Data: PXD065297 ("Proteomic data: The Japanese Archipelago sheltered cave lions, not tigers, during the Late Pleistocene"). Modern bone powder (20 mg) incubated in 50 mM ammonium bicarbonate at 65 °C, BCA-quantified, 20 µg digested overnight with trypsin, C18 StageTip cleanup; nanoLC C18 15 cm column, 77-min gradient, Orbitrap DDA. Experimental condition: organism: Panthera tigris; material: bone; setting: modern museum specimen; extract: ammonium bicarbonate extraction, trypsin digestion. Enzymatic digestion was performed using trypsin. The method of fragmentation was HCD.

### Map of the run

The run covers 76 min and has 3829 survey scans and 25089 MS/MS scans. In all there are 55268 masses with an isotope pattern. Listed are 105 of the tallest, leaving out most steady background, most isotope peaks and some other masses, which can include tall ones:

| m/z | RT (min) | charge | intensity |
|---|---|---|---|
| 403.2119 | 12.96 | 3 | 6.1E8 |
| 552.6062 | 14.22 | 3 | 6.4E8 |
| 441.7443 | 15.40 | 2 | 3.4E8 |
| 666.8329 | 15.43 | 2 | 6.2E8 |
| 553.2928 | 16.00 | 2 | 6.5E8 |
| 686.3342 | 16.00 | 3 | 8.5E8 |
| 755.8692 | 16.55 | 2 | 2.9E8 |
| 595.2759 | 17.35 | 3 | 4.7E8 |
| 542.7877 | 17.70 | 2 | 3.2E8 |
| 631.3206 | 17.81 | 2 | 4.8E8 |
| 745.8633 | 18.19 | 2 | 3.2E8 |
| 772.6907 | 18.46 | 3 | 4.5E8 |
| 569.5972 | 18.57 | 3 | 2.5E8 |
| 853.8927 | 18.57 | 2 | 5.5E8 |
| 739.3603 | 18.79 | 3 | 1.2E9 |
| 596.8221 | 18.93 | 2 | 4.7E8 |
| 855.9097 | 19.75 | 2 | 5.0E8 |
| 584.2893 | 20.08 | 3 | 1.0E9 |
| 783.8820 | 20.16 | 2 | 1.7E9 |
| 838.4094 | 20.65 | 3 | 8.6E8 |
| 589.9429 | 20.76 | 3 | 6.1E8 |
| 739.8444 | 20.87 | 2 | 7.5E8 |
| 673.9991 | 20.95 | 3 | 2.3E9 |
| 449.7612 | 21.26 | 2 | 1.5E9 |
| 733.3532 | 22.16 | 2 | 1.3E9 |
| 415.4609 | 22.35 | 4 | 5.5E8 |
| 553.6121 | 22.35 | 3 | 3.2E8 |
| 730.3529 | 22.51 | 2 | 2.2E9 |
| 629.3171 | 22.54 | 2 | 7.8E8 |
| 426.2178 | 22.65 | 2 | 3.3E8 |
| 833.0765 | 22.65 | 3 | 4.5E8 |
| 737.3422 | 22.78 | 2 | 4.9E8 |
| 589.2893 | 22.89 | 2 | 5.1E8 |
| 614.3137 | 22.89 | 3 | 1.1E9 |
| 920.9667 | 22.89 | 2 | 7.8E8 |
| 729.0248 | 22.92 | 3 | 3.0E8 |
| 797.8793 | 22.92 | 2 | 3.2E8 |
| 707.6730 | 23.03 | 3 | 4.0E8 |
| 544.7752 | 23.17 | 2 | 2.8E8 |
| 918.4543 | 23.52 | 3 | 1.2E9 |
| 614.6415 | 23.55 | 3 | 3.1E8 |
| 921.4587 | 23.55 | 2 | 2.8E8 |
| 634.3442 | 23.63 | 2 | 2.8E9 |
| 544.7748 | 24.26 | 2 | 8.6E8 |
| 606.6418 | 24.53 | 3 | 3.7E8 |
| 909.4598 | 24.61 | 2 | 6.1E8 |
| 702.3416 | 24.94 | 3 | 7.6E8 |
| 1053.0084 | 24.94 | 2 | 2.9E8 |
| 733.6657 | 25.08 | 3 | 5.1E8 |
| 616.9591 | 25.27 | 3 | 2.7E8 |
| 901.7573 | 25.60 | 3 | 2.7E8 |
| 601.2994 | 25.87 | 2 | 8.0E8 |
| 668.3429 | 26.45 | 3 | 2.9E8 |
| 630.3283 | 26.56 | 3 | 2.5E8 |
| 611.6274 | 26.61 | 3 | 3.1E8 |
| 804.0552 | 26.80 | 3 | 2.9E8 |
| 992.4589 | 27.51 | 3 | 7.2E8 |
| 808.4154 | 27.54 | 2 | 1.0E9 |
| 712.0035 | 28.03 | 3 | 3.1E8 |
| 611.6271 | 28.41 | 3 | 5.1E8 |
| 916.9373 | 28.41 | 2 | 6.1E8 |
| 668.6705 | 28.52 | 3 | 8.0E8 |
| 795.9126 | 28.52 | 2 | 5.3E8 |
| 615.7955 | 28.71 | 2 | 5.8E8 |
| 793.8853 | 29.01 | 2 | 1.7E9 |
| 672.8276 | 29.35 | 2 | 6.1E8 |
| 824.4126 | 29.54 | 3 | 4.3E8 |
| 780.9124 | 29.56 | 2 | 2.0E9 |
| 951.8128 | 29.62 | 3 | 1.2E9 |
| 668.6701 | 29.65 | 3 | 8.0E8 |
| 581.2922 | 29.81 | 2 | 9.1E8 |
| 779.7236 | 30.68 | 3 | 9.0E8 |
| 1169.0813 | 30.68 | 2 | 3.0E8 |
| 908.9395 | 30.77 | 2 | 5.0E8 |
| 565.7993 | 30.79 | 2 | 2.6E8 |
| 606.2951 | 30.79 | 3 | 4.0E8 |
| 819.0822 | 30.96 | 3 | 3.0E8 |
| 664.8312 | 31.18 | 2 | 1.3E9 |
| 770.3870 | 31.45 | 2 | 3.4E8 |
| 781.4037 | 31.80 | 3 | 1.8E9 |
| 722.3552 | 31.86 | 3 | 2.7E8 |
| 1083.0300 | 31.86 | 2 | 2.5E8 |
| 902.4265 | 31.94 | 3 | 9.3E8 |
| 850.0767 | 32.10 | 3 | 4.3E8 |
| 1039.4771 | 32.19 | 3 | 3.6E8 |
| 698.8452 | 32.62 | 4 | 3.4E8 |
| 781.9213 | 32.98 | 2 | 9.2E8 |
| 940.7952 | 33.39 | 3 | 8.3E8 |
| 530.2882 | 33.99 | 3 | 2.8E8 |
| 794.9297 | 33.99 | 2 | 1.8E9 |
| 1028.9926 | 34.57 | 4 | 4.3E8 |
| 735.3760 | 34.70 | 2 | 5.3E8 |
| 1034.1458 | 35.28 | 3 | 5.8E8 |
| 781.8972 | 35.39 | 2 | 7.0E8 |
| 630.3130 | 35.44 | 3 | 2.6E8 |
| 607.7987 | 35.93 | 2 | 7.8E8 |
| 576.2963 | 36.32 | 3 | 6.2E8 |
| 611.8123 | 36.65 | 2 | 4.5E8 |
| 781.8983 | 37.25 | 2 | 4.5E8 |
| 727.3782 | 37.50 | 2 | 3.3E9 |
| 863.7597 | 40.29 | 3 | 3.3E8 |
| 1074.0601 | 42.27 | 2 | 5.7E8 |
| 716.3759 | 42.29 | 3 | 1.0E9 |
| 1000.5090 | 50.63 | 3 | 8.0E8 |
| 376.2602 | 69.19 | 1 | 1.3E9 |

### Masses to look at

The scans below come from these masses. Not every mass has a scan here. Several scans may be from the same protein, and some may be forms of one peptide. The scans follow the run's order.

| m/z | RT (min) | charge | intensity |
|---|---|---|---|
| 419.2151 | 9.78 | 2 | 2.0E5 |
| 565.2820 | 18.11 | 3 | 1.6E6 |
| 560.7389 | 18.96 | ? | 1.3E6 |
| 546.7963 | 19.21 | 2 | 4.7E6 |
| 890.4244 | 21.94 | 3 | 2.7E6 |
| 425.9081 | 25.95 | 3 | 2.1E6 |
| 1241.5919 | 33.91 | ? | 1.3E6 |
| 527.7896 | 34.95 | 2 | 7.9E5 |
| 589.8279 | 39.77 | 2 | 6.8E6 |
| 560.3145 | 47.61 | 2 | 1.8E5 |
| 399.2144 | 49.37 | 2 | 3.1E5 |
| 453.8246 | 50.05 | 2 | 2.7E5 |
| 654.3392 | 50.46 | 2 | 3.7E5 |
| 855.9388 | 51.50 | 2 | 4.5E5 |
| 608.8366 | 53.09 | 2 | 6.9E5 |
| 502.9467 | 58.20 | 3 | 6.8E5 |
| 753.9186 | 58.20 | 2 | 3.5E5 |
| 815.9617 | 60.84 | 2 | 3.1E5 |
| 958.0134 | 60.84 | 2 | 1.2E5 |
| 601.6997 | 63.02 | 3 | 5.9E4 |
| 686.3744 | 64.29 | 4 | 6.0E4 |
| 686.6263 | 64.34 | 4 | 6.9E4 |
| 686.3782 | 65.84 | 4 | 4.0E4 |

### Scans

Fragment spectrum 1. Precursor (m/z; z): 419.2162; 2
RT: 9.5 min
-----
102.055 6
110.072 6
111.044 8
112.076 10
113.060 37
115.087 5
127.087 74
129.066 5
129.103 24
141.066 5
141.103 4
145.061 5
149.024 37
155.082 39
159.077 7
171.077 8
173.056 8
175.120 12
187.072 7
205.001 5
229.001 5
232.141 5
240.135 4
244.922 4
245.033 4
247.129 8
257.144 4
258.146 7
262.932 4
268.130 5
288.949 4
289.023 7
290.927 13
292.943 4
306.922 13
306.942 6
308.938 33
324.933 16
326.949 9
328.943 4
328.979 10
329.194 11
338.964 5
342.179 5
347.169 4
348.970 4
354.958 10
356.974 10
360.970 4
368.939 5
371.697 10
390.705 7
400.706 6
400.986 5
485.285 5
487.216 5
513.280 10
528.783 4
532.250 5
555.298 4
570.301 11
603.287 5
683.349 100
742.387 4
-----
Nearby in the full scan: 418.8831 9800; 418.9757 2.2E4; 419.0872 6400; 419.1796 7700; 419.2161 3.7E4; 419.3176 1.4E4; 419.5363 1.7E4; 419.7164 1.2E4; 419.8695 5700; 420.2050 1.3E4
Fragment annotation: [(175.120, "y1"), (329.194, "y3"), (513.280, "y5"), (257.144, "y5^2+"), (570.301, "y6"), (683.349, "y7"), (342.179, "y7^2+"), (390.705, "y8^2+"), (155.082, "b2"), (268.130, "b3"), (127.087, "a2"), (240.135, "a3")]
Top hit: GPP[Oxidation]GPSGPR, 0.90
From: Collagen type III alpha 1 chain (COL3A1, A0A8C9KT52, Panthera tigris)

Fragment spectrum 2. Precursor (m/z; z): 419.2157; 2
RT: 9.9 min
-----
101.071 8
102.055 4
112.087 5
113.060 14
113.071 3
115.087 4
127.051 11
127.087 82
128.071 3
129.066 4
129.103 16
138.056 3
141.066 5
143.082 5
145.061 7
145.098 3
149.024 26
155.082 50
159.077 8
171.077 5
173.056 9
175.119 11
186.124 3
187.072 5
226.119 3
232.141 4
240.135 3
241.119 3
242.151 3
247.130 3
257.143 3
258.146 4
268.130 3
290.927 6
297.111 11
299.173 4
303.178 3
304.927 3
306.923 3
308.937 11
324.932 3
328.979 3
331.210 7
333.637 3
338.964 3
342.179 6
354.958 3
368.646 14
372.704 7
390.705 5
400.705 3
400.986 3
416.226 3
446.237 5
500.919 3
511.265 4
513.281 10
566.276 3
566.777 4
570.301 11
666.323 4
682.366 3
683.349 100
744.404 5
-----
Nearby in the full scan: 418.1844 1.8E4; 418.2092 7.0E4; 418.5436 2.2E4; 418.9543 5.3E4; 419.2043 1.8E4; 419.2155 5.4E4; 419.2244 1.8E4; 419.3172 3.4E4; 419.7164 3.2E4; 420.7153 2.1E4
The same precursor as scan 1 and at about the same time. Recurring here: that scan's b3, y1, y5, y5^2+, y6, y7, y7^2+ and y8^2+.
Fragment annotation: [(175.119, "y1"), (416.226, "y4"), (513.281, "y5"), (257.143, "y5^2+"), (570.301, "y6"), (683.349, "y7"), (342.179, "y7^2+"), (390.705, "y8^2+"), (155.082, "b2"), (268.130, "b3"), (666.323, "y7-NH3"), (127.087, "a2"), (240.135, "a3"), (127.051, "internal SG-H2O"), (143.082, "internal P[Oxidation]G-CO"), (145.061, "internal SG"), (171.077, "internal P[Oxidation]G"), (112.087, "R-NH3 immonium")]
Top hit: GPP[Oxidation]GPSGPR, 0.90
From: Collagen type III alpha 1 chain (COL3A1, A0A8C9KT52, Panthera tigris)

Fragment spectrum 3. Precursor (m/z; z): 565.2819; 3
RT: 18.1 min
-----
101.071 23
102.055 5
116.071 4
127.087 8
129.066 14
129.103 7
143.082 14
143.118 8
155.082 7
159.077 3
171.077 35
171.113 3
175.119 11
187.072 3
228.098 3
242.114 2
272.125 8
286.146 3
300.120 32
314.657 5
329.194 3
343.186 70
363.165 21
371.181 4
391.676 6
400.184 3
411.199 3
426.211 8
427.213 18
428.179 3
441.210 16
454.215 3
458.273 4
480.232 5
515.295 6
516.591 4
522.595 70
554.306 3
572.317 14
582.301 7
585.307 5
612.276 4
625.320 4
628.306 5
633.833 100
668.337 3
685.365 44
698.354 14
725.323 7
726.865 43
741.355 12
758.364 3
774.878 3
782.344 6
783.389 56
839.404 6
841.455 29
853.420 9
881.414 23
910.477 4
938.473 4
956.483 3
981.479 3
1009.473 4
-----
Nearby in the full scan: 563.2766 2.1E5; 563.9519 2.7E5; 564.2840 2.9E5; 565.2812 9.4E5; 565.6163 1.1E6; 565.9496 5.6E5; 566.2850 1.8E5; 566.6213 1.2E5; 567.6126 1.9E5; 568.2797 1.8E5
Fragment annotation: [(175.119, "y1"), (458.273, "y4"), (515.295, "y5"), (572.317, "y6"), (685.365, "y7"), (343.186, "y7^2+"), (841.455, "y9"), (956.483, "y10"), (585.307, "y12^2+"), (633.833, "y13^2+"), (698.354, "y14^2+"), (726.865, "y15^2+"), (783.389, "y16^2+"), (522.595, "y16^3+"), (129.066, "b2"), (242.114, "b3"), (428.179, "b5"), (1009.473, "b11"), (668.337, "y7-NH3"), (938.473, "y10-H2O"), (625.320, "y13-NH3^2+"), (774.878, "y16-NH3^2+"), (101.071, "a2"), (400.184, "a5"), (981.479, "a11"), (127.087, "internal PG-CO"), (143.082, "internal P[Oxidation]G-CO"), (143.118, "internal GI-CO"), (155.082, "internal PG"), (159.077, "internal GE-CO"), (171.077, "internal P[Oxidation]G"), (171.113, "internal GI"), (187.072, "internal GE"), (228.098, "internal P[Oxidation]GG"), (272.125, "internal DGV"), (300.120, "internal P[Oxidation]GE"), (426.211, "internal PGRD"), (582.301, "internal PGRDGV"), (102.055, "E immonium")]
Top hit: GAP[Oxidation]GEPGRDGVP[Oxidation]GGP[Oxidation]GIR, 0.75
From: Collagen type III alpha 1 chain (COL3A1, A0A8C9KT52, Panthera tigris), if the peptide is right

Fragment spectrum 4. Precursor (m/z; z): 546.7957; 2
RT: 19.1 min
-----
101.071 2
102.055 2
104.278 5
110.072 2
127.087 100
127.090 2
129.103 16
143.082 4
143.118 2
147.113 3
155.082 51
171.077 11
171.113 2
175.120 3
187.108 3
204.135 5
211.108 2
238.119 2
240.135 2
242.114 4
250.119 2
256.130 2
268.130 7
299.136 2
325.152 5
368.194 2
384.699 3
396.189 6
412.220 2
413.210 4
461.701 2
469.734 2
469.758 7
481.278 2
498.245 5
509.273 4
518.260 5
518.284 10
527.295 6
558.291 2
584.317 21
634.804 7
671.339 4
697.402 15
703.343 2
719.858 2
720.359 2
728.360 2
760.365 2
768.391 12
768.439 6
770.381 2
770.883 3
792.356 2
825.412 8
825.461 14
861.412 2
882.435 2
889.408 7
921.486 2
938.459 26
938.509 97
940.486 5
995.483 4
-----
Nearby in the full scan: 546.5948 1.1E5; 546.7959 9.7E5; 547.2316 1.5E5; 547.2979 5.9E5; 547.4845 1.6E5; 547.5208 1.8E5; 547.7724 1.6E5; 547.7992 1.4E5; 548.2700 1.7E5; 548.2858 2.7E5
Fragment annotation: [(175.120, "y1"), (527.295, "y5"), (584.317, "y6"), (697.402, "y7"), (768.439, "y8"), (825.461, "y9"), (938.509, "y10"), (469.758, "y10^2+"), (518.284, "y11^2+"), (155.082, "b2"), (268.130, "b3"), (325.152, "b4"), (396.189, "b5"), (509.273, "b6"), (921.486, "y10-NH3"), (250.119, "b3-H2O"), (127.087, "a2"), (240.135, "a3"), (368.194, "a5"), (481.278, "a6"), (143.082, "internal P[Oxidation]G-CO"), (143.118, "internal LG-CO"), (171.077, "internal P[Oxidation]G"), (171.113, "internal LG"), (211.108, "internal PP[Oxidation]"), (238.119, "internal GPT-H2O"), (242.114, "internal P[Oxidation]GA"), (256.130, "internal GPT"), (412.220, "internal P[Oxidation]GALG")]
Top hit: GPP[Oxidation]GALGPTGPR, 0.90
From: Collagen type III alpha 1 chain (COL3A1, A0A8C9KT52, Panthera tigris)

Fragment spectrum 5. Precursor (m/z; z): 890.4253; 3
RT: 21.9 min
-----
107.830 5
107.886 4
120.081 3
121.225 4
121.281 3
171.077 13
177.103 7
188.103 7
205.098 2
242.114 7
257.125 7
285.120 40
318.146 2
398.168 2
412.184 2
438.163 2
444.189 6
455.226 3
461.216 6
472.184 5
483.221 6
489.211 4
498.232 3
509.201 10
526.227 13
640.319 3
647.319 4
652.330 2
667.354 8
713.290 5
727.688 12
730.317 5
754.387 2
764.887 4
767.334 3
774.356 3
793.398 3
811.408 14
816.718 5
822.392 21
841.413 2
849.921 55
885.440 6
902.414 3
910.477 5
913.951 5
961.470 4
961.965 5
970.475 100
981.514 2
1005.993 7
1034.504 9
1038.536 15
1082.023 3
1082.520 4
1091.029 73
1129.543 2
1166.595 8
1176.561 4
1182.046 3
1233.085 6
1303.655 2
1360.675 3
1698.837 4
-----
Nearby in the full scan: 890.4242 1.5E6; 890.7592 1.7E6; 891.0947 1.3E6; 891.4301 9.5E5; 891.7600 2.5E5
Fragment annotation: [(667.354, "y7"), (754.387, "y8"), (811.408, "y9"), (910.477, "y10"), (981.514, "y11"), (1038.536, "y12"), (1166.595, "y13"), (1303.655, "y14"), (652.330, "y14^2+"), (1360.675, "y15"), (764.887, "y17^2+"), (793.398, "y18^2+"), (1698.837, "y19"), (849.921, "y19^2+"), (885.440, "y20^2+"), (913.951, "y21^2+"), (970.475, "y22^2+"), (1005.993, "y23^2+"), (1034.504, "y24^2+"), (1091.029, "y25^2+"), (1176.561, "y27^2+"), (1233.085, "y28^2+"), (822.392, "y28^3+"), (205.098, "b2"), (318.146, "b3"), (489.211, "b5"), (730.317, "b8"), (841.413, "y19-NH3^2+"), (961.470, "y22-H2O^2+"), (961.965, "y22-NH3^2+"), (1082.023, "y25-H2O^2+"), (1082.520, "y25-NH3^2+"), (472.184, "b5-NH3"), (713.290, "b8-NH3"), (177.103, "a2"), (461.216, "a5"), (171.077, "internal P[Oxidation]G"), (242.114, "internal P[Oxidation]GA"), (257.125, "internal QGA"), (285.120, "internal P[Oxidation]GN"), (398.168, "internal P[Oxidation]GNP[Oxidation]"), (412.184, "internal P[Oxidation]GAP[Oxidation]G"), (483.221, "internal P[Oxidation]GAP[Oxidation]GA"), (526.227, "internal P[Oxidation]GNP[Oxidation]GA"), (120.081, "F immonium")]
Top hit: GFP[Oxidation]GNP[Oxidation]GAP[Oxidation]GAP[Oxidation]GPAGHQGAVGSP[Oxidation]GPAGPR, 0.65
From: Collagen type III alpha 1 chain (COL3A1, A0A8C9KT52, Panthera tigris), if the peptide is right

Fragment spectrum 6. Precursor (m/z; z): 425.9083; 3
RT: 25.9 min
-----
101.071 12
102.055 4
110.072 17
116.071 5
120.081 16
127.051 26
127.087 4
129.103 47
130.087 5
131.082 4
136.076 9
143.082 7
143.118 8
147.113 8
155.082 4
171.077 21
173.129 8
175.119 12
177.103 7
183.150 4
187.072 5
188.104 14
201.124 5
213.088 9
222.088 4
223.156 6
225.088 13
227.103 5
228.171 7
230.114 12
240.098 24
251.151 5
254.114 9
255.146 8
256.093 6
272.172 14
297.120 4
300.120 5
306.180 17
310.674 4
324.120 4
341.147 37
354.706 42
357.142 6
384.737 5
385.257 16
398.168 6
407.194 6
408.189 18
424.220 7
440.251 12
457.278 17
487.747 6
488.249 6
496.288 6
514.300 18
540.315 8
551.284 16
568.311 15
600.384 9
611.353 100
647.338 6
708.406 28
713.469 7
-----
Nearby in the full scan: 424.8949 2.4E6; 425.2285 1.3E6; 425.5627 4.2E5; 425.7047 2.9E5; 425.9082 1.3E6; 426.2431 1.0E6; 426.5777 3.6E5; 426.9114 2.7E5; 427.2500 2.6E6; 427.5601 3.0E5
Fragment annotation: [(175.119, "y1"), (272.172, "y2"), (385.257, "y3"), (514.300, "y4"), (611.353, "y5"), (306.180, "y5^2+"), (708.406, "y6"), (354.706, "y6^2+"), (228.171, "b2"), (440.251, "b4"), (568.311, "b5"), (255.146, "y2-NH3"), (496.288, "y4-H2O"), (551.284, "b5-NH3"), (540.315, "a5"), (341.147, "internal PDQ"), (101.071, "Q immonium"), (102.055, "E immonium")]
Top hit: KVPDQPPELPR, 0.99
From: Nucleobindin-1 (NUCB1, A0A8C8X3F9, Panthera leo)

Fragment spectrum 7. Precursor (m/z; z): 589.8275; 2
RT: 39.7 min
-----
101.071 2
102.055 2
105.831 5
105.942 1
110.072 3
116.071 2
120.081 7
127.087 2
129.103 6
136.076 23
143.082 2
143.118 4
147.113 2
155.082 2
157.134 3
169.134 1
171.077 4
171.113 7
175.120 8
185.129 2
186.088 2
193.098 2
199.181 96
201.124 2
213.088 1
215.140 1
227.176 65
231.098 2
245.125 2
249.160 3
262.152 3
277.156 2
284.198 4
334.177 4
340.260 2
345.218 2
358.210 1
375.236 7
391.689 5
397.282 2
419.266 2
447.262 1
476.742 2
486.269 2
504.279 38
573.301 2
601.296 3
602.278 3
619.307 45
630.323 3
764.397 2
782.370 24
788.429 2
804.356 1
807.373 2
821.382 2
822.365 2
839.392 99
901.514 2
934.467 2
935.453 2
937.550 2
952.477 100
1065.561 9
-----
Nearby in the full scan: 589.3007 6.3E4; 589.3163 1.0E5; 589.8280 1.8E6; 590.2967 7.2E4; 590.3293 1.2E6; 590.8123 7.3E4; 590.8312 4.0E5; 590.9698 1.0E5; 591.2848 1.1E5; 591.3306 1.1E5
Fragment annotation: [(175.120, "y1"), (262.152, "y2"), (375.236, "y3"), (504.279, "y4"), (619.307, "y5"), (782.370, "y6"), (391.689, "y6^2+"), (839.392, "y7"), (952.477, "y8"), (476.742, "y8^2+"), (1065.561, "y9"), (227.176, "b2"), (340.260, "b3"), (397.282, "b4"), (245.125, "y2-NH3"), (358.210, "y3-NH3"), (486.269, "y4-H2O"), (601.296, "y5-H2O"), (602.278, "y5-NH3"), (821.382, "y7-H2O"), (822.365, "y7-NH3"), (934.467, "y8-H2O"), (935.453, "y8-NH3"), (199.181, "a2"), (143.118, "internal LG-CO"), (171.113, "internal LG"), (201.124, "internal IS"), (284.198, "internal LLG"), (334.177, "internal LGY"), (447.262, "internal LLGY"), (102.055, "E immonium"), (136.076, "Y immonium")]
Top hit: LLLGYN[Deamidated]EISR, 0.99
From: Osteomodulin (OMD, A0A8C8XXP0, Panthera leo)

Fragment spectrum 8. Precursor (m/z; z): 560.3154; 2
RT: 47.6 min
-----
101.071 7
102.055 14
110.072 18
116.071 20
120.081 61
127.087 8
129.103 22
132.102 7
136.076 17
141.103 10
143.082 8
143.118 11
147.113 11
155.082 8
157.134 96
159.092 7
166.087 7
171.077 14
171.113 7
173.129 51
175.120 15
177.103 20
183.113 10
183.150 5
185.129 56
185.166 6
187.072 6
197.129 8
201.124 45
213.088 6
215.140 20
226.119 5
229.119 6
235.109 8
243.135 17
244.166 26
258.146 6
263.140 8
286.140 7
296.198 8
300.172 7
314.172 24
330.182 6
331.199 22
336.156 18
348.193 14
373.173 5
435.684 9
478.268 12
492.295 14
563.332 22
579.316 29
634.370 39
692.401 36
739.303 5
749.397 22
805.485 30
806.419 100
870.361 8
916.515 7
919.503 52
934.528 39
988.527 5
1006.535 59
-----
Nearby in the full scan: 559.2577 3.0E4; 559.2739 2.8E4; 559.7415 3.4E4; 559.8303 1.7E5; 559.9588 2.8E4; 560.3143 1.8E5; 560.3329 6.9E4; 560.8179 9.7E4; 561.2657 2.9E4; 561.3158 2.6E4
Fragment annotation: [(175.120, "y1"), (492.295, "y4"), (563.332, "y5"), (634.370, "y6"), (749.397, "y7"), (806.419, "y8"), (919.503, "y9"), (1006.535, "y10"), (201.124, "b2"), (988.527, "y10-H2O"), (183.113, "b2-H2O"), (296.198, "b3-H2O"), (173.129, "a2"), (258.146, "internal SLG"), (286.140, "internal LGD"), (373.173, "internal SLGD"), (120.081, "F immonium")]
Top hit: ISLGDAAAVFR, 0.99
From: Collagen alpha-2(VI) chain (COL6A2, A0A8C8XIM6, Panthera leo)

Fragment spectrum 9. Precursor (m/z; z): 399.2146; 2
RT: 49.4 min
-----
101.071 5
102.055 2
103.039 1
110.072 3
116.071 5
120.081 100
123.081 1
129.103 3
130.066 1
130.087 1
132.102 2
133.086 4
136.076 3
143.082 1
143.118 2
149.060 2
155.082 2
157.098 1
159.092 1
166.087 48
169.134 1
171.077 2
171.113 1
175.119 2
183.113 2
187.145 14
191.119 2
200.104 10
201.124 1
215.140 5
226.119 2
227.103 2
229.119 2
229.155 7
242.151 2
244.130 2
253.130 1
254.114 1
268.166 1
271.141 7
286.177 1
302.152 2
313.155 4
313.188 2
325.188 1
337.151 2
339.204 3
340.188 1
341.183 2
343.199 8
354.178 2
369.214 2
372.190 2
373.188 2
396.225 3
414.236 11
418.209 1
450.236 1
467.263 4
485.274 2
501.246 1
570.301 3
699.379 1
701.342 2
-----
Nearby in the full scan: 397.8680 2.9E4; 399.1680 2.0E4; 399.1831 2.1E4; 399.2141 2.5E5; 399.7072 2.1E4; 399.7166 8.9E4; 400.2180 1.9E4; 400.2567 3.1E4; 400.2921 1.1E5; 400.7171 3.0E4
Fragment annotation: [(166.087, "y1"), (313.155, "y2"), (215.140, "b2"), (343.199, "b3"), (414.236, "b4"), (485.274, "b5"), (325.188, "b3-H2O"), (396.225, "b4-H2O"), (467.263, "b5-H2O"), (187.145, "a2"), (143.082, "internal AA"), (200.104, "internal QA"), (242.151, "internal IQ"), (271.141, "internal QAA"), (313.188, "internal IQA"), (418.209, "internal QAAF"), (101.071, "Q immonium"), (120.081, "F immonium")]
Top hit: TIQAAFF, 0.95
From: Alpha-1-acid glycoprotein (A0A8C9JHC2, Panthera tigris)

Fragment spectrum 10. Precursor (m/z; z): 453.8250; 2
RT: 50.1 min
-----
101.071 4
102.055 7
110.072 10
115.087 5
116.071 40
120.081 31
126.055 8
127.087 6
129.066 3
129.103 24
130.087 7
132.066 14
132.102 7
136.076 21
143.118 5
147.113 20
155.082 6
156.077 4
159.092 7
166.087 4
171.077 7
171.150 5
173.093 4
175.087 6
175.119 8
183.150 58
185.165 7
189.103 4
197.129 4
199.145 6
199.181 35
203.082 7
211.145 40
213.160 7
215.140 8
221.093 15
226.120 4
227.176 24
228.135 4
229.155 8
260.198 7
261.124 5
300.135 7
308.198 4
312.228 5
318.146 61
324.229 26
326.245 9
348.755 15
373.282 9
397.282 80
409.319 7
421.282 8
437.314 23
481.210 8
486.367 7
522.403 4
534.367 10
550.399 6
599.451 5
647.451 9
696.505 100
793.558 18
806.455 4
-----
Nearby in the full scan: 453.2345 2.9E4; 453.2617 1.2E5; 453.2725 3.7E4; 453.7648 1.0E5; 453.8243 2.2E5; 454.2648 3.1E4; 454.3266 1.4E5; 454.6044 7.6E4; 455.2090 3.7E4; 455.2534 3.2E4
Fragment annotation: [(147.113, "y1"), (260.198, "y2"), (373.282, "y3"), (486.367, "y4"), (599.451, "y5"), (696.505, "y6"), (348.755, "y6^2+"), (793.558, "y7"), (397.282, "y7^2+"), (211.145, "b2"), (308.198, "b3"), (421.282, "b4"), (534.367, "b5"), (647.451, "b6"), (129.103, "y1-H2O"), (130.087, "y1-NH3"), (183.150, "a2"), (199.181, "internal LI-CO"), (227.176, "internal LI"), (324.229, "internal PLI"), (437.314, "internal PLIL"), (550.399, "internal PLILL")]
Top hit: LPPLILLK, 0.99
From: Serpin family F member 2 (SERPINF2, A0A8C8XC55, Panthera leo)

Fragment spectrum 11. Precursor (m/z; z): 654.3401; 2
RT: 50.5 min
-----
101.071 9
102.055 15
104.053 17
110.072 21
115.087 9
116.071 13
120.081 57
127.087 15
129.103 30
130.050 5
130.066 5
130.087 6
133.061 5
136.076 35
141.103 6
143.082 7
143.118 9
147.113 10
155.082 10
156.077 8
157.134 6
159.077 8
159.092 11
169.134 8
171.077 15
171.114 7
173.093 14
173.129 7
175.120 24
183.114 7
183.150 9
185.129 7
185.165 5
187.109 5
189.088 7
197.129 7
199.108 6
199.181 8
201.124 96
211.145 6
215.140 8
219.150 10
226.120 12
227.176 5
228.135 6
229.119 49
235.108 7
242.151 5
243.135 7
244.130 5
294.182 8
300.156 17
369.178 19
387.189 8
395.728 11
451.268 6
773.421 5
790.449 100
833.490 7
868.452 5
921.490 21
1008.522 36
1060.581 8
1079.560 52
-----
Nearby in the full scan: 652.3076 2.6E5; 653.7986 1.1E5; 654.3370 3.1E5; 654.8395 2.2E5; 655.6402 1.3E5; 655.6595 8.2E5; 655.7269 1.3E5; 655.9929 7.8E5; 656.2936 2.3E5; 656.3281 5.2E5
Fragment annotation: [(175.120, "y1"), (451.268, "y3"), (790.449, "y6"), (395.728, "y6^2+"), (921.490, "y7"), (1008.522, "y8"), (1079.560, "y9"), (229.119, "b2"), (300.156, "b3"), (387.189, "b4"), (773.421, "y6-NH3"), (369.178, "b4-H2O"), (201.124, "a2"), (157.134, "internal IA-CO"), (159.077, "internal AS"), (183.150, "internal PL-CO"), (185.129, "internal IA"), (211.145, "internal PL"), (215.140, "internal LE-CO"), (243.135, "internal LE"), (102.055, "E immonium"), (104.053, "M immonium"), (136.076, "Y immonium")]
Top hit: DIASMPLELYR, 0.99
From: Collagen alpha-2(VI) chain (COL6A2, A0A8C8XIM6, Panthera leo)

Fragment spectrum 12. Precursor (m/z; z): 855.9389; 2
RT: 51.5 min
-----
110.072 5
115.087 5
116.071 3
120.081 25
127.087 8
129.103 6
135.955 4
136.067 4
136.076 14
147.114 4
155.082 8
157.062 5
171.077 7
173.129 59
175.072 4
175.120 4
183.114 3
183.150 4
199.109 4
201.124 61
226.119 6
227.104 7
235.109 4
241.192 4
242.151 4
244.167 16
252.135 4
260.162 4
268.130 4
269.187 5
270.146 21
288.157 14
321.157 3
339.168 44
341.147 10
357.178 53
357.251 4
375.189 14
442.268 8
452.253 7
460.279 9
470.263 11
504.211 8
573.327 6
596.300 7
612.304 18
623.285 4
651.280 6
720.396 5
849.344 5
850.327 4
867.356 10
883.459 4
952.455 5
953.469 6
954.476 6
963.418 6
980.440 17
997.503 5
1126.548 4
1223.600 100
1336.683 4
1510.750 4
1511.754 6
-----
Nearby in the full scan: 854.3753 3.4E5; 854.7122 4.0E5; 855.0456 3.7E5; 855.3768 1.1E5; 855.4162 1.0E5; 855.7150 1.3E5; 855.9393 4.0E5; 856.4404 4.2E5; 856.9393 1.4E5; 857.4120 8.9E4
Fragment annotation: [(147.114, "y1"), (244.167, "y2"), (357.251, "y3"), (573.327, "y5"), (720.396, "y6"), (883.459, "y7"), (997.503, "y8"), (1126.548, "y9"), (1223.600, "y10"), (612.304, "y10^2+"), (1336.683, "y11"), (1510.750, "y13"), (201.124, "b2"), (288.157, "b3"), (375.189, "b4"), (129.103, "y1-H2O"), (183.114, "b2-H2O"), (270.146, "b3-H2O"), (357.178, "b4-H2O"), (470.263, "b5-H2O"), (173.129, "a2"), (260.162, "a3"), (157.062, "internal SS-H2O"), (175.072, "internal SS"), (199.109, "internal PE-CO"), (227.104, "internal PE"), (235.109, "internal FS"), (341.147, "internal PEN"), (504.211, "internal PENY"), (651.280, "internal PENYF"), (120.081, "F immonium"), (136.076, "Y immonium"), (1511.754, "y13 M+1")]
Top hit: SISSIPENYFSELPK, 0.99
From: Osteomodulin (OMD, A0A8C8XXP0, Panthera leo)

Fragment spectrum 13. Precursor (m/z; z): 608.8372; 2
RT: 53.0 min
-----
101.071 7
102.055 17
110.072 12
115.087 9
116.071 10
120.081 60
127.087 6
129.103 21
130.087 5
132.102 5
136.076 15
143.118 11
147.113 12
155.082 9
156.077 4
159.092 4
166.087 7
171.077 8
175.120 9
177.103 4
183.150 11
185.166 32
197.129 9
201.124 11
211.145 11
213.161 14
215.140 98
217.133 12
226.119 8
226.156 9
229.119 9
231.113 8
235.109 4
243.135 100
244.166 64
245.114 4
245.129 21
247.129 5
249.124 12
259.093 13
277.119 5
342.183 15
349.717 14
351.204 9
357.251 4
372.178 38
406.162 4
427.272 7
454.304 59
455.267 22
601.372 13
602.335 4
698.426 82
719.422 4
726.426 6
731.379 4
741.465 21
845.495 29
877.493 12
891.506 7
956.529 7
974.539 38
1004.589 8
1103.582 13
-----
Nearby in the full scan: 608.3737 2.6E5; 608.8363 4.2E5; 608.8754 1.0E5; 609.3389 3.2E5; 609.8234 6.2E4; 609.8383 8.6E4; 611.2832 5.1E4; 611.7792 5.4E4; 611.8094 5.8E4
Fragment annotation: [(147.113, "y1"), (244.166, "y2"), (357.251, "y3"), (454.304, "y4"), (601.372, "y5"), (698.426, "y6"), (349.717, "y6^2+"), (845.495, "y7"), (974.539, "y8"), (1103.582, "y9"), (243.135, "b2"), (372.178, "b3"), (129.103, "y1-H2O"), (130.087, "y1-NH3"), (226.156, "y2-H2O"), (956.529, "y8-H2O"), (215.140, "a2"), (183.150, "internal PL-CO"), (211.145, "internal PL"), (217.133, "internal FP-CO"), (245.129, "internal FP"), (249.124, "internal EF-CO"), (259.093, "internal EE"), (277.119, "internal EF"), (342.183, "internal PFP"), (406.162, "internal EEF"), (455.267, "internal PFPL"), (102.055, "E immonium"), (120.081, "F immonium")]
Top hit: LEEFPFPLPK, 0.99
From: Osteomodulin (OMD, A0A8C8XXP0, Panthera leo)

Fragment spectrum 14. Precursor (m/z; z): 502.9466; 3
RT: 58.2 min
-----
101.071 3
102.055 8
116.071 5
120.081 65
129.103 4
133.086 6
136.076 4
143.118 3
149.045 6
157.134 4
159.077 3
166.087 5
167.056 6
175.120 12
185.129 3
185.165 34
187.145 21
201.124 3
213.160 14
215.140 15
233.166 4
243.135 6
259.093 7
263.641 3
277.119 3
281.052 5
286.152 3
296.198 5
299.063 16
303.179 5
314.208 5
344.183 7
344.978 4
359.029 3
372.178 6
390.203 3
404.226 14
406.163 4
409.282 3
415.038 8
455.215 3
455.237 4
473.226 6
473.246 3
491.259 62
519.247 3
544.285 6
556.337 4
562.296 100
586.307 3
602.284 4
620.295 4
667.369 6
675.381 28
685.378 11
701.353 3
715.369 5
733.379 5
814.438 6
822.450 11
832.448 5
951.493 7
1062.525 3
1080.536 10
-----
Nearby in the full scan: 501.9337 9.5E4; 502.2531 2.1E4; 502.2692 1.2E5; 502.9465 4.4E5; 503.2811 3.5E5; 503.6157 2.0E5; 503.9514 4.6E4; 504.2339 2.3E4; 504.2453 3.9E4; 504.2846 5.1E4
Fragment annotation: [(175.120, "y1"), (303.179, "y2"), (404.226, "y3"), (491.259, "y4"), (562.296, "y5"), (675.381, "y6"), (822.450, "y7"), (951.493, "y8"), (1080.536, "y9"), (213.160, "b2"), (314.208, "b3"), (556.337, "b5"), (685.378, "b6"), (832.448, "b7"), (286.152, "y2-NH3"), (473.246, "y4-H2O"), (544.285, "y5-H2O"), (1062.525, "y9-H2O"), (296.198, "b3-H2O"), (409.282, "b4-H2O"), (667.369, "b6-H2O"), (814.438, "b7-H2O"), (185.165, "a2"), (157.134, "internal LA-CO"), (159.077, "internal AS"), (185.129, "internal LA"), (187.145, "internal TL-CO"), (201.124, "internal VT"), (215.140, "internal TL"), (243.135, "internal LE"), (259.093, "internal EE"), (277.119, "internal EF"), (344.183, "internal TLE"), (372.178, "internal LEE"), (390.203, "internal EFL"), (406.163, "internal EEF"), (473.226, "internal TLEE"), (519.247, "internal LEEF"), (101.071, "Q immonium"), (102.055, "E immonium"), (120.081, "F immonium")]
Top hit: LVTLEEFLASTQR, 0.99
From: Nucleobindin-1 (NUCB1, A0A8C8X3F9, Panthera leo)

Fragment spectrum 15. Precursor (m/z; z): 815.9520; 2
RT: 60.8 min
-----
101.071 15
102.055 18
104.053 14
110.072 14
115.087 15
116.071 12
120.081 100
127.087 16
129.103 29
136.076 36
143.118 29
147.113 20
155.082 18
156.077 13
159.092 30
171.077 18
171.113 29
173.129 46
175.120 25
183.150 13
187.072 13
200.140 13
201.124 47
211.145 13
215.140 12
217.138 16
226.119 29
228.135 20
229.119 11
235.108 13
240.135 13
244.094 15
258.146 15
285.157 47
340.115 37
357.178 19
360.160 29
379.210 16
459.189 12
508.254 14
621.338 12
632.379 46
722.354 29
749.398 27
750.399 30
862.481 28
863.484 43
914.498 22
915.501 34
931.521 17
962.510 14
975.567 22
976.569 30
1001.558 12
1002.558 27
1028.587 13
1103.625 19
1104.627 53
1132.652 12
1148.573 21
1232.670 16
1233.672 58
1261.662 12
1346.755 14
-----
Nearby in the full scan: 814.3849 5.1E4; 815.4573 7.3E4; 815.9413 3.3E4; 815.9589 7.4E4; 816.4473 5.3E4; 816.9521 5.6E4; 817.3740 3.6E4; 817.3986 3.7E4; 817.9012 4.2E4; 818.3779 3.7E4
Fragment annotation: [(175.120, "y1"), (379.210, "y3"), (508.254, "y4"), (621.338, "y5"), (749.398, "y6"), (862.481, "y7"), (975.567, "y8"), (1103.625, "y9"), (1232.670, "y10"), (171.113, "b2"), (285.157, "b3"), (143.118, "a2"), (357.178, "internal NLE"), (101.071, "Q immonium"), (102.055, "E immonium"), (120.081, "F immonium"), (750.399, "y6 M+1"), (863.484, "y7 M+1"), (976.569, "y8 M+1"), (1104.627, "y9 M+1"), (1233.672, "y10 M+1")]
Top hit: VANLEQLIQLEFGR with an M+1 precursor, 0.60; else VANLEQ[Deamidated]LIQLEFGR, 0.40
The 1 Da shift has two readings: isotope or deamidation.
From: Collagen alpha-3(VI) chain (COL6A3, A0A8C9J5B6, Panthera tigris)

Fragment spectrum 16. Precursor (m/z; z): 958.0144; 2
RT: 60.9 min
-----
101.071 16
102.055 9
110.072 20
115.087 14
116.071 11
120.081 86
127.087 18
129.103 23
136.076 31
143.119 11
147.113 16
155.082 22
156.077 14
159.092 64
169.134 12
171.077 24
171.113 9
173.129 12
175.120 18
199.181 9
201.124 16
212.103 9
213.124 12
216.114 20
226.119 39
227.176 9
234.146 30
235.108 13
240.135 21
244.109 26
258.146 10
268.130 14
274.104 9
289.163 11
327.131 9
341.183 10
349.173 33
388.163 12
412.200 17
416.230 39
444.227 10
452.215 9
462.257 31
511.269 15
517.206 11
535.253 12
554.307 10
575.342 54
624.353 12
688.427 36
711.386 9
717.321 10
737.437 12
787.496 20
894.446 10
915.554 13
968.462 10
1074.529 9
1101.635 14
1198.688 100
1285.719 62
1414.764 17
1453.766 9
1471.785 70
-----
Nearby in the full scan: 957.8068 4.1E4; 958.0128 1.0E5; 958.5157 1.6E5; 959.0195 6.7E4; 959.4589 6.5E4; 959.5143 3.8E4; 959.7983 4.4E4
Fragment annotation: [(147.113, "y1"), (234.146, "y2"), (349.173, "y3"), (462.257, "y4"), (575.342, "y5"), (688.427, "y6"), (787.496, "y7"), (915.554, "y8"), (1101.635, "y9"), (1198.688, "y10"), (1285.719, "y11"), (1414.764, "y12"), (1471.785, "y13"), (201.124, "b2"), (258.146, "b3"), (444.227, "b4"), (717.321, "b7"), (129.103, "y1-H2O"), (240.135, "b3-H2O"), (173.129, "a2"), (416.230, "a4"), (199.181, "internal IL-CO"), (216.114, "internal GW-CO"), (227.176, "internal IL"), (244.109, "internal GW"), (274.104, "internal GES"), (388.163, "internal SGWG"), (412.200, "internal PWQ"), (511.269, "internal PWQV"), (624.353, "internal PWQVI"), (737.437, "internal PWQVIL"), (101.071, "Q immonium"), (102.055, "E immonium"), (159.092, "W immonium")]
Top hit: LSGWGESPWQVILLDSK, 0.90
From: Vitamin K-dependent protein C (PROC, A0A8C8X6M0, Panthera leo)

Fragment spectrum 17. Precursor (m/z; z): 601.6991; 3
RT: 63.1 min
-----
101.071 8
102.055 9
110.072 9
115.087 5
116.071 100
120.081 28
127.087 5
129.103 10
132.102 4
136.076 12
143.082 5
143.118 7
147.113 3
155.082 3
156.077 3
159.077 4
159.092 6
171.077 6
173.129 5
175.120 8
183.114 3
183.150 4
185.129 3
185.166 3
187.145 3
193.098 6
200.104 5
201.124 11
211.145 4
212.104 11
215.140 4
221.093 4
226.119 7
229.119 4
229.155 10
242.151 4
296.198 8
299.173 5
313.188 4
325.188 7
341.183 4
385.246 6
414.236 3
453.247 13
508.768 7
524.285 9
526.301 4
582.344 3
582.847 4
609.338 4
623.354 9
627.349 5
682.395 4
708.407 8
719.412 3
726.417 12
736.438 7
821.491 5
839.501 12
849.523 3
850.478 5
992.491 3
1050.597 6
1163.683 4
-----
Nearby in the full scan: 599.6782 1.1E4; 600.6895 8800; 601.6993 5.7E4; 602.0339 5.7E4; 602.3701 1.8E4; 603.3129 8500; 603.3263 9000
Fragment annotation: [(116.071, "y1"), (229.155, "y2"), (201.124, "b2"), (385.246, "b4"), (627.349, "b7"), (726.417, "b8"), (839.501, "b9"), (1050.597, "b11"), (1163.683, "b12"), (211.145, "y2-H2O"), (183.114, "b2-H2O"), (296.198, "b3-H2O"), (609.338, "b7-H2O"), (708.407, "b8-H2O"), (821.491, "b9-H2O"), (173.129, "a2"), (185.129, "internal IA"), (187.145, "internal TI-CO"), (200.104, "internal AQ"), (212.104, "internal PN"), (215.140, "internal TI"), (242.151, "internal IQ"), (299.173, "internal QAV"), (313.188, "internal IAQ"), (325.188, "internal LPN"), (414.236, "internal TIAQ"), (453.247, "internal PNIQ"), (524.285, "internal PNIQA"), (623.354, "internal PNIQAV"), (101.071, "Q immonium")]
Top hit: VTIAQGGVLPNIQAVLLP, 0.99
From: Histone H2A (H2AX, A0A8C8WSV2, Panthera leo)

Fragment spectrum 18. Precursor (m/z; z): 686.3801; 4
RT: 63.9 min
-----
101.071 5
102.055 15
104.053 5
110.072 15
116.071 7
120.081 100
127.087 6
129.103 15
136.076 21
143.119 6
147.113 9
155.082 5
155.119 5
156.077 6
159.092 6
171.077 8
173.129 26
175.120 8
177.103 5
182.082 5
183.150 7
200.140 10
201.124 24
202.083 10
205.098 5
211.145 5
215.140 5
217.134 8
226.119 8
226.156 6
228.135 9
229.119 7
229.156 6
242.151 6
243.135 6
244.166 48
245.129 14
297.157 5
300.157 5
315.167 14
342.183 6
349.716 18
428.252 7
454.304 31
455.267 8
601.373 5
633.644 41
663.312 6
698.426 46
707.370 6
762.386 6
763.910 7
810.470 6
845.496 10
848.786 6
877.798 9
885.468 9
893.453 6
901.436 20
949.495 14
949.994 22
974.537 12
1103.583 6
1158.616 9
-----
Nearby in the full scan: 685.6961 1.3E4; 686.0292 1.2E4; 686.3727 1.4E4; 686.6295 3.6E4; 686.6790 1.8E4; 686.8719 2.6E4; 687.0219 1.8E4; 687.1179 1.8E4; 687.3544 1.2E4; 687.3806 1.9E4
Fragment annotation: [(147.113, "y1"), (244.166, "y2"), (454.304, "y4"), (601.373, "y5"), (698.426, "y6"), (349.716, "y6^2+"), (845.496, "y7"), (974.537, "y8"), (1103.583, "y9"), (201.124, "b2"), (315.167, "b3"), (428.252, "b4"), (763.910, "b13^2+"), (949.495, "b16^2+"), (129.103, "y1-H2O"), (226.156, "y2-H2O"), (297.157, "b3-H2O"), (173.129, "a2"), (183.150, "internal PL-CO"), (200.140, "internal NL-CO"), (202.083, "internal SN"), (211.145, "internal PL"), (215.140, "internal LE-CO"), (217.134, "internal FP-CO"), (228.135, "internal NL"), (229.119, "internal N[Deamidated]L"), (242.151, "internal LQ"), (243.135, "internal LE"), (245.129, "internal FP"), (342.183, "internal PFP"), (455.267, "internal PFPL"), (101.071, "Q immonium"), (102.055, "E immonium"), (110.072, "H immonium"), (120.081, "F immonium"), (949.994, "b16^2+ M+1")]
Top hit: LSNLLQLHLQHNN[Deamidated]LEEFPFPLPK, 0.20; else LSNLLQLHLQHN[Deamidated]NLEEFPFPLPK, 0.20; else LSNLLQ[Deamidated]LHLQHNNLEEFPFPLPK, 0.15; else LSNLLQLHLQ[Deamidated]HNNLEEFPFPLPK, 0.15
Too few site-determining ions to place the modification firmly.
From: Osteomodulin (OMD, A0A8C8XXP0, Panthera leo), if the peptide is right

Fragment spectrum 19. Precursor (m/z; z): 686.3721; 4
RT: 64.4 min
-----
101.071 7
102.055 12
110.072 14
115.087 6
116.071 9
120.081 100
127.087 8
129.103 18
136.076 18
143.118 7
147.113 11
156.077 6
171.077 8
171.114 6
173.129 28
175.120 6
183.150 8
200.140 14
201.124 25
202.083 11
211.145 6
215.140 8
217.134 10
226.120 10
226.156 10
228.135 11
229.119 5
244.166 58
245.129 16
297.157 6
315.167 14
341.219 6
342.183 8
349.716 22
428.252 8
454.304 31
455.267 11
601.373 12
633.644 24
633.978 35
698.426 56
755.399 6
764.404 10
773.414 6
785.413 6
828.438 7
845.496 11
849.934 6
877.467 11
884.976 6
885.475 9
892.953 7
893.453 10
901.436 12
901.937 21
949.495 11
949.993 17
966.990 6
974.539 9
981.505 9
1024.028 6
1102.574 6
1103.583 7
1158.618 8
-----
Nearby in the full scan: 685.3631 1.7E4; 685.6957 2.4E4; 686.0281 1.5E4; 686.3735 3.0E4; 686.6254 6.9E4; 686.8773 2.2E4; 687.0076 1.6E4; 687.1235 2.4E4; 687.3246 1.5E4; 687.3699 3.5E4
Fragment annotation: [(147.113, "y1"), (244.166, "y2"), (454.304, "y4"), (601.373, "y5"), (698.426, "y6"), (349.716, "y6^2+"), (845.496, "y7"), (974.539, "y8"), (1103.583, "y9"), (201.124, "b2"), (315.167, "b3"), (428.252, "b4"), (884.976, "b15^2+"), (949.495, "b16^2+"), (129.103, "y1-H2O"), (226.156, "y2-H2O"), (297.157, "b3-H2O"), (755.399, "b13-NH3^2+"), (173.129, "a2"), (183.150, "internal PL-CO"), (200.140, "internal NL-CO"), (202.083, "internal SN"), (211.145, "internal PL"), (217.134, "internal FP-CO"), (228.135, "internal NL"), (229.119, "internal N[Deamidated]L"), (245.129, "internal FP"), (341.219, "internal NLL"), (342.183, "internal PFP"), (455.267, "internal PFPL"), (101.071, "Q immonium"), (102.055, "E immonium"), (110.072, "H immonium"), (120.081, "F immonium"), (885.475, "b15^2+ M+1"), (949.993, "b16^2+ M+1")]
Top hit: LSNLLQLHLQHNN[Deamidated]LEEFPFPLPK, 0.30; else LSNLLQLHLQHN[Deamidated]NLEEFPFPLPK, 0.25; else LSNLLQ[Deamidated]LHLQHNNLEEFPFPLPK, 0.20; else LSNLLQLHLQ[Deamidated]HNNLEEFPFPLPK, 0.20
Too few site-determining ions to place the modification firmly.
From: Osteomodulin (OMD, A0A8C8XXP0, Panthera leo)

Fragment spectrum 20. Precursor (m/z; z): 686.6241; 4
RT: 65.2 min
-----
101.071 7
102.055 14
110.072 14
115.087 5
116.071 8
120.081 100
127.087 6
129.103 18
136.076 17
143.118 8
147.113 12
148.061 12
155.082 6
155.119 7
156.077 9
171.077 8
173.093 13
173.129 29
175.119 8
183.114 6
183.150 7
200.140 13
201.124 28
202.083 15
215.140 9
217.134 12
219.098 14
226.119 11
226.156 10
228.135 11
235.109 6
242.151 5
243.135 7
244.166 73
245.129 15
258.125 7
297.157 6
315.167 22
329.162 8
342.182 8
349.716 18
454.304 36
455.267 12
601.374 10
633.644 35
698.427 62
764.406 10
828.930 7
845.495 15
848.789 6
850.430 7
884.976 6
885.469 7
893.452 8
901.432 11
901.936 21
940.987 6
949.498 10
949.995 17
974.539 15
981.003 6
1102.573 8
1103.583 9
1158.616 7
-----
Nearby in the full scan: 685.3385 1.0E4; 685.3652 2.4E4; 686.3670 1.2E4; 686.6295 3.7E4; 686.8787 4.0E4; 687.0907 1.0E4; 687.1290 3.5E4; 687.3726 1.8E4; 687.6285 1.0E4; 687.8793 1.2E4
Fragment annotation: [(147.113, "y1"), (244.166, "y2"), (454.304, "y4"), (601.374, "y5"), (698.427, "y6"), (349.716, "y6^2+"), (845.495, "y7"), (974.539, "y8"), (1103.583, "y9"), (981.003, "y16^2+"), (201.124, "b2"), (315.167, "b3"), (884.976, "b15^2+"), (949.498, "b16^2+"), (129.103, "y1-H2O"), (226.156, "y2-H2O"), (183.114, "b2-H2O"), (297.157, "b3-H2O"), (940.987, "b16-NH3^2+"), (173.129, "a2"), (200.140, "internal NL-CO"), (202.083, "internal SN"), (215.140, "internal LQ[Deamidated]-CO"), (217.134, "internal FP-CO"), (228.135, "internal NL"), (242.151, "internal LQ"), (243.135, "internal LQ[Deamidated]"), (245.129, "internal FP"), (342.182, "internal PFP"), (455.267, "internal PFPL"), (101.071, "Q immonium"), (102.055, "E immonium"), (110.072, "H immonium"), (120.081, "F immonium"), (949.995, "b16^2+ M+1")]
Top hit: LSNLLQLHLQ[Deamidated]HNNLEEFPFPLPK with an M+1 precursor, 0.50; else LSNLLQ[Deamidated]LHLQHNN[Deamidated]LEEFPFPLPK, 0.10; else LSNLLQ[Deamidated]LHLQHN[Deamidated]NLEEFPFPLPK, 0.10; else LSNLLQ[Deamidated]LHLQHNNLEEFPFPLPK with an M+1 precursor, 0.10
From: Osteomodulin (OMD, A0A8C8XXP0, Panthera leo), if the peptide is right

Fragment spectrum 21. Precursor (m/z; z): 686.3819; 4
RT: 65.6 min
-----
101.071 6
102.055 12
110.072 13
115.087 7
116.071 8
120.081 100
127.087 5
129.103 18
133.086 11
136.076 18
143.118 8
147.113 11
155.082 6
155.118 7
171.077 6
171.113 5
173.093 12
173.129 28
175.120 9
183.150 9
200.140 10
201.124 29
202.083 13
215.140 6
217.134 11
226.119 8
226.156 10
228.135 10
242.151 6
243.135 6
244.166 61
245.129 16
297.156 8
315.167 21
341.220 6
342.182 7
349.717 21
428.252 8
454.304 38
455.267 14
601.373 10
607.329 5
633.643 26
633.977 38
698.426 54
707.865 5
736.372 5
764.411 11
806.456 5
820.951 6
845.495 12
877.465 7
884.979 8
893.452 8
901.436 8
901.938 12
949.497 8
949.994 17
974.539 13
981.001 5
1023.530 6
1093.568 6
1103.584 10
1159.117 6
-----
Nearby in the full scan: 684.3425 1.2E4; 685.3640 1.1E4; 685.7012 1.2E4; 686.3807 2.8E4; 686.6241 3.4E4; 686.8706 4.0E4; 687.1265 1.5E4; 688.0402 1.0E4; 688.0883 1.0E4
Fragment annotation: [(147.113, "y1"), (244.166, "y2"), (454.304, "y4"), (601.373, "y5"), (698.426, "y6"), (349.717, "y6^2+"), (845.495, "y7"), (974.539, "y8"), (1103.584, "y9"), (981.001, "y16^2+"), (201.124, "b2"), (315.167, "b3"), (428.252, "b4"), (884.979, "b15^2+"), (949.497, "b16^2+"), (129.103, "y1-H2O"), (226.156, "y2-H2O"), (297.156, "b3-H2O"), (173.129, "a2"), (200.140, "internal NL-CO"), (202.083, "internal SN"), (215.140, "internal LE-CO"), (217.134, "internal FP-CO"), (228.135, "internal NL"), (242.151, "internal LQ"), (243.135, "internal LE"), (245.129, "internal FP"), (341.220, "internal NLL"), (342.182, "internal PFP"), (455.267, "internal PFPL"), (101.071, "Q immonium"), (102.055, "E immonium"), (110.072, "H immonium"), (120.081, "F immonium"), (949.994, "b16^2+ M+1")]
Top hit: LSNLLQLHLQHNN[Deamidated]LEEFPFPLPK, 0.30; else LSNLLQLHLQHN[Deamidated]NLEEFPFPLPK, 0.25; else LSNLLQLHLQ[Deamidated]HNNLEEFPFPLPK, 0.20; else LSNLLQLHLQHNNLEEFPFPLPK with an M+1 precursor, 0.10
From: Osteomodulin (OMD, A0A8C8XXP0, Panthera leo)

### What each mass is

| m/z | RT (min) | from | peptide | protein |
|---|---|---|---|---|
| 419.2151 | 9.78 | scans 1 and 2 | GPP[Oxidation]GPSGPR | COL3A1 |
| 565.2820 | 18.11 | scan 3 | GAP[Oxidation]GEPGRDGVP[Oxidation]GGP[Oxidation]GIR (uncertain) | COL3A1, if the peptide is right |
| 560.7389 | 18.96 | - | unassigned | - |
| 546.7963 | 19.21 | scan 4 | GPP[Oxidation]GALGPTGPR | COL3A1 |
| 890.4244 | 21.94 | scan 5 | GFP[Oxidation]GNP[Oxidation]GAP[Oxidation]GAP[Oxidation]GPAGHQGAVGSP[Oxidation]GPAGPR (uncertain) | COL3A1, if the peptide is right |
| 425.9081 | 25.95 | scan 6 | KVPDQPPELPR | NUCB1 |
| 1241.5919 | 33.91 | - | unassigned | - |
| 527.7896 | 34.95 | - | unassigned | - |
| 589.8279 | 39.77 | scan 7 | LLLGYN[Deamidated]EISR | OMD |
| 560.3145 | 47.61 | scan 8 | ISLGDAAAVFR | COL6A2 |
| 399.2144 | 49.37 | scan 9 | TIQAAFF | Alpha-1-acid glycoprotein (A0A8C9JHC2) |
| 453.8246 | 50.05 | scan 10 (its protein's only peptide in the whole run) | LPPLILLK | SERPINF2 (rests on one peptide) |
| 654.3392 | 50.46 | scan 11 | DIASMPLELYR | COL6A2 |
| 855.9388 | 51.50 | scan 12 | SISSIPENYFSELPK | OMD |
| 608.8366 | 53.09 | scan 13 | LEEFPFPLPK | OMD |
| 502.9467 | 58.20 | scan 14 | LVTLEEFLASTQR | NUCB1 |
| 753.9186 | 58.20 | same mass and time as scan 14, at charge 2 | LVTLEEFLASTQR | NUCB1 |
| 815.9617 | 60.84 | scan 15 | VANLEQLIQLEFGR with an M+1 precursor (uncertain) | COL6A3 |
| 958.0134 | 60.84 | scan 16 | LSGWGESPWQVILLDSK | PROC |
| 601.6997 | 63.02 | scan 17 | VTIAQGGVLPNIQAVLLP | H2AX |
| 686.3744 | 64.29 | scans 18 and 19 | LSNLLQLHLQHNN[Deamidated]LEEFPFPLPK (site uncertain) | OMD |
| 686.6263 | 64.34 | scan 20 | LSNLLQLHLQ[Deamidated]HNNLEEFPFPLPK with an M+1 precursor (only a guess) | OMD, if the peptide is right |
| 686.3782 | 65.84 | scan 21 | LSNLLQLHLQHNN[Deamidated]LEEFPFPLPK (modification uncertain) | OMD |

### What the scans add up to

- Scans 1, 2 and 4: 2 peptides of Collagen type III alpha 1 chain (COL3A1, A0A8C9KT52, Panthera tigris). These scans cover residues 565-573 and 685-696 of its 1467 residues. Scans 3 and 5 may belong here too.
- Scans 6 and 14: 2 peptides of Nucleobindin-1 (NUCB1, A0A8C8X3F9, Panthera leo). These scans cover residues 337-349 and 470-480 of its 486 residues.
- Scans 7, 12, 13, 19 and 21: 4 peptides of Osteomodulin (OMD, A0A8C8XXP0, Panthera leo). These scans cover residues 140-162, 167-176 and 244-258 of its 415 residues. Scans 18 and 20 may belong here too.
- Scans 8 and 11: 2 peptides of Collagen alpha-2(VI) chain (COL6A2, A0A8C8XIM6, Panthera leo). These scans cover residues 203-213 and 987-997 of its 1018 residues.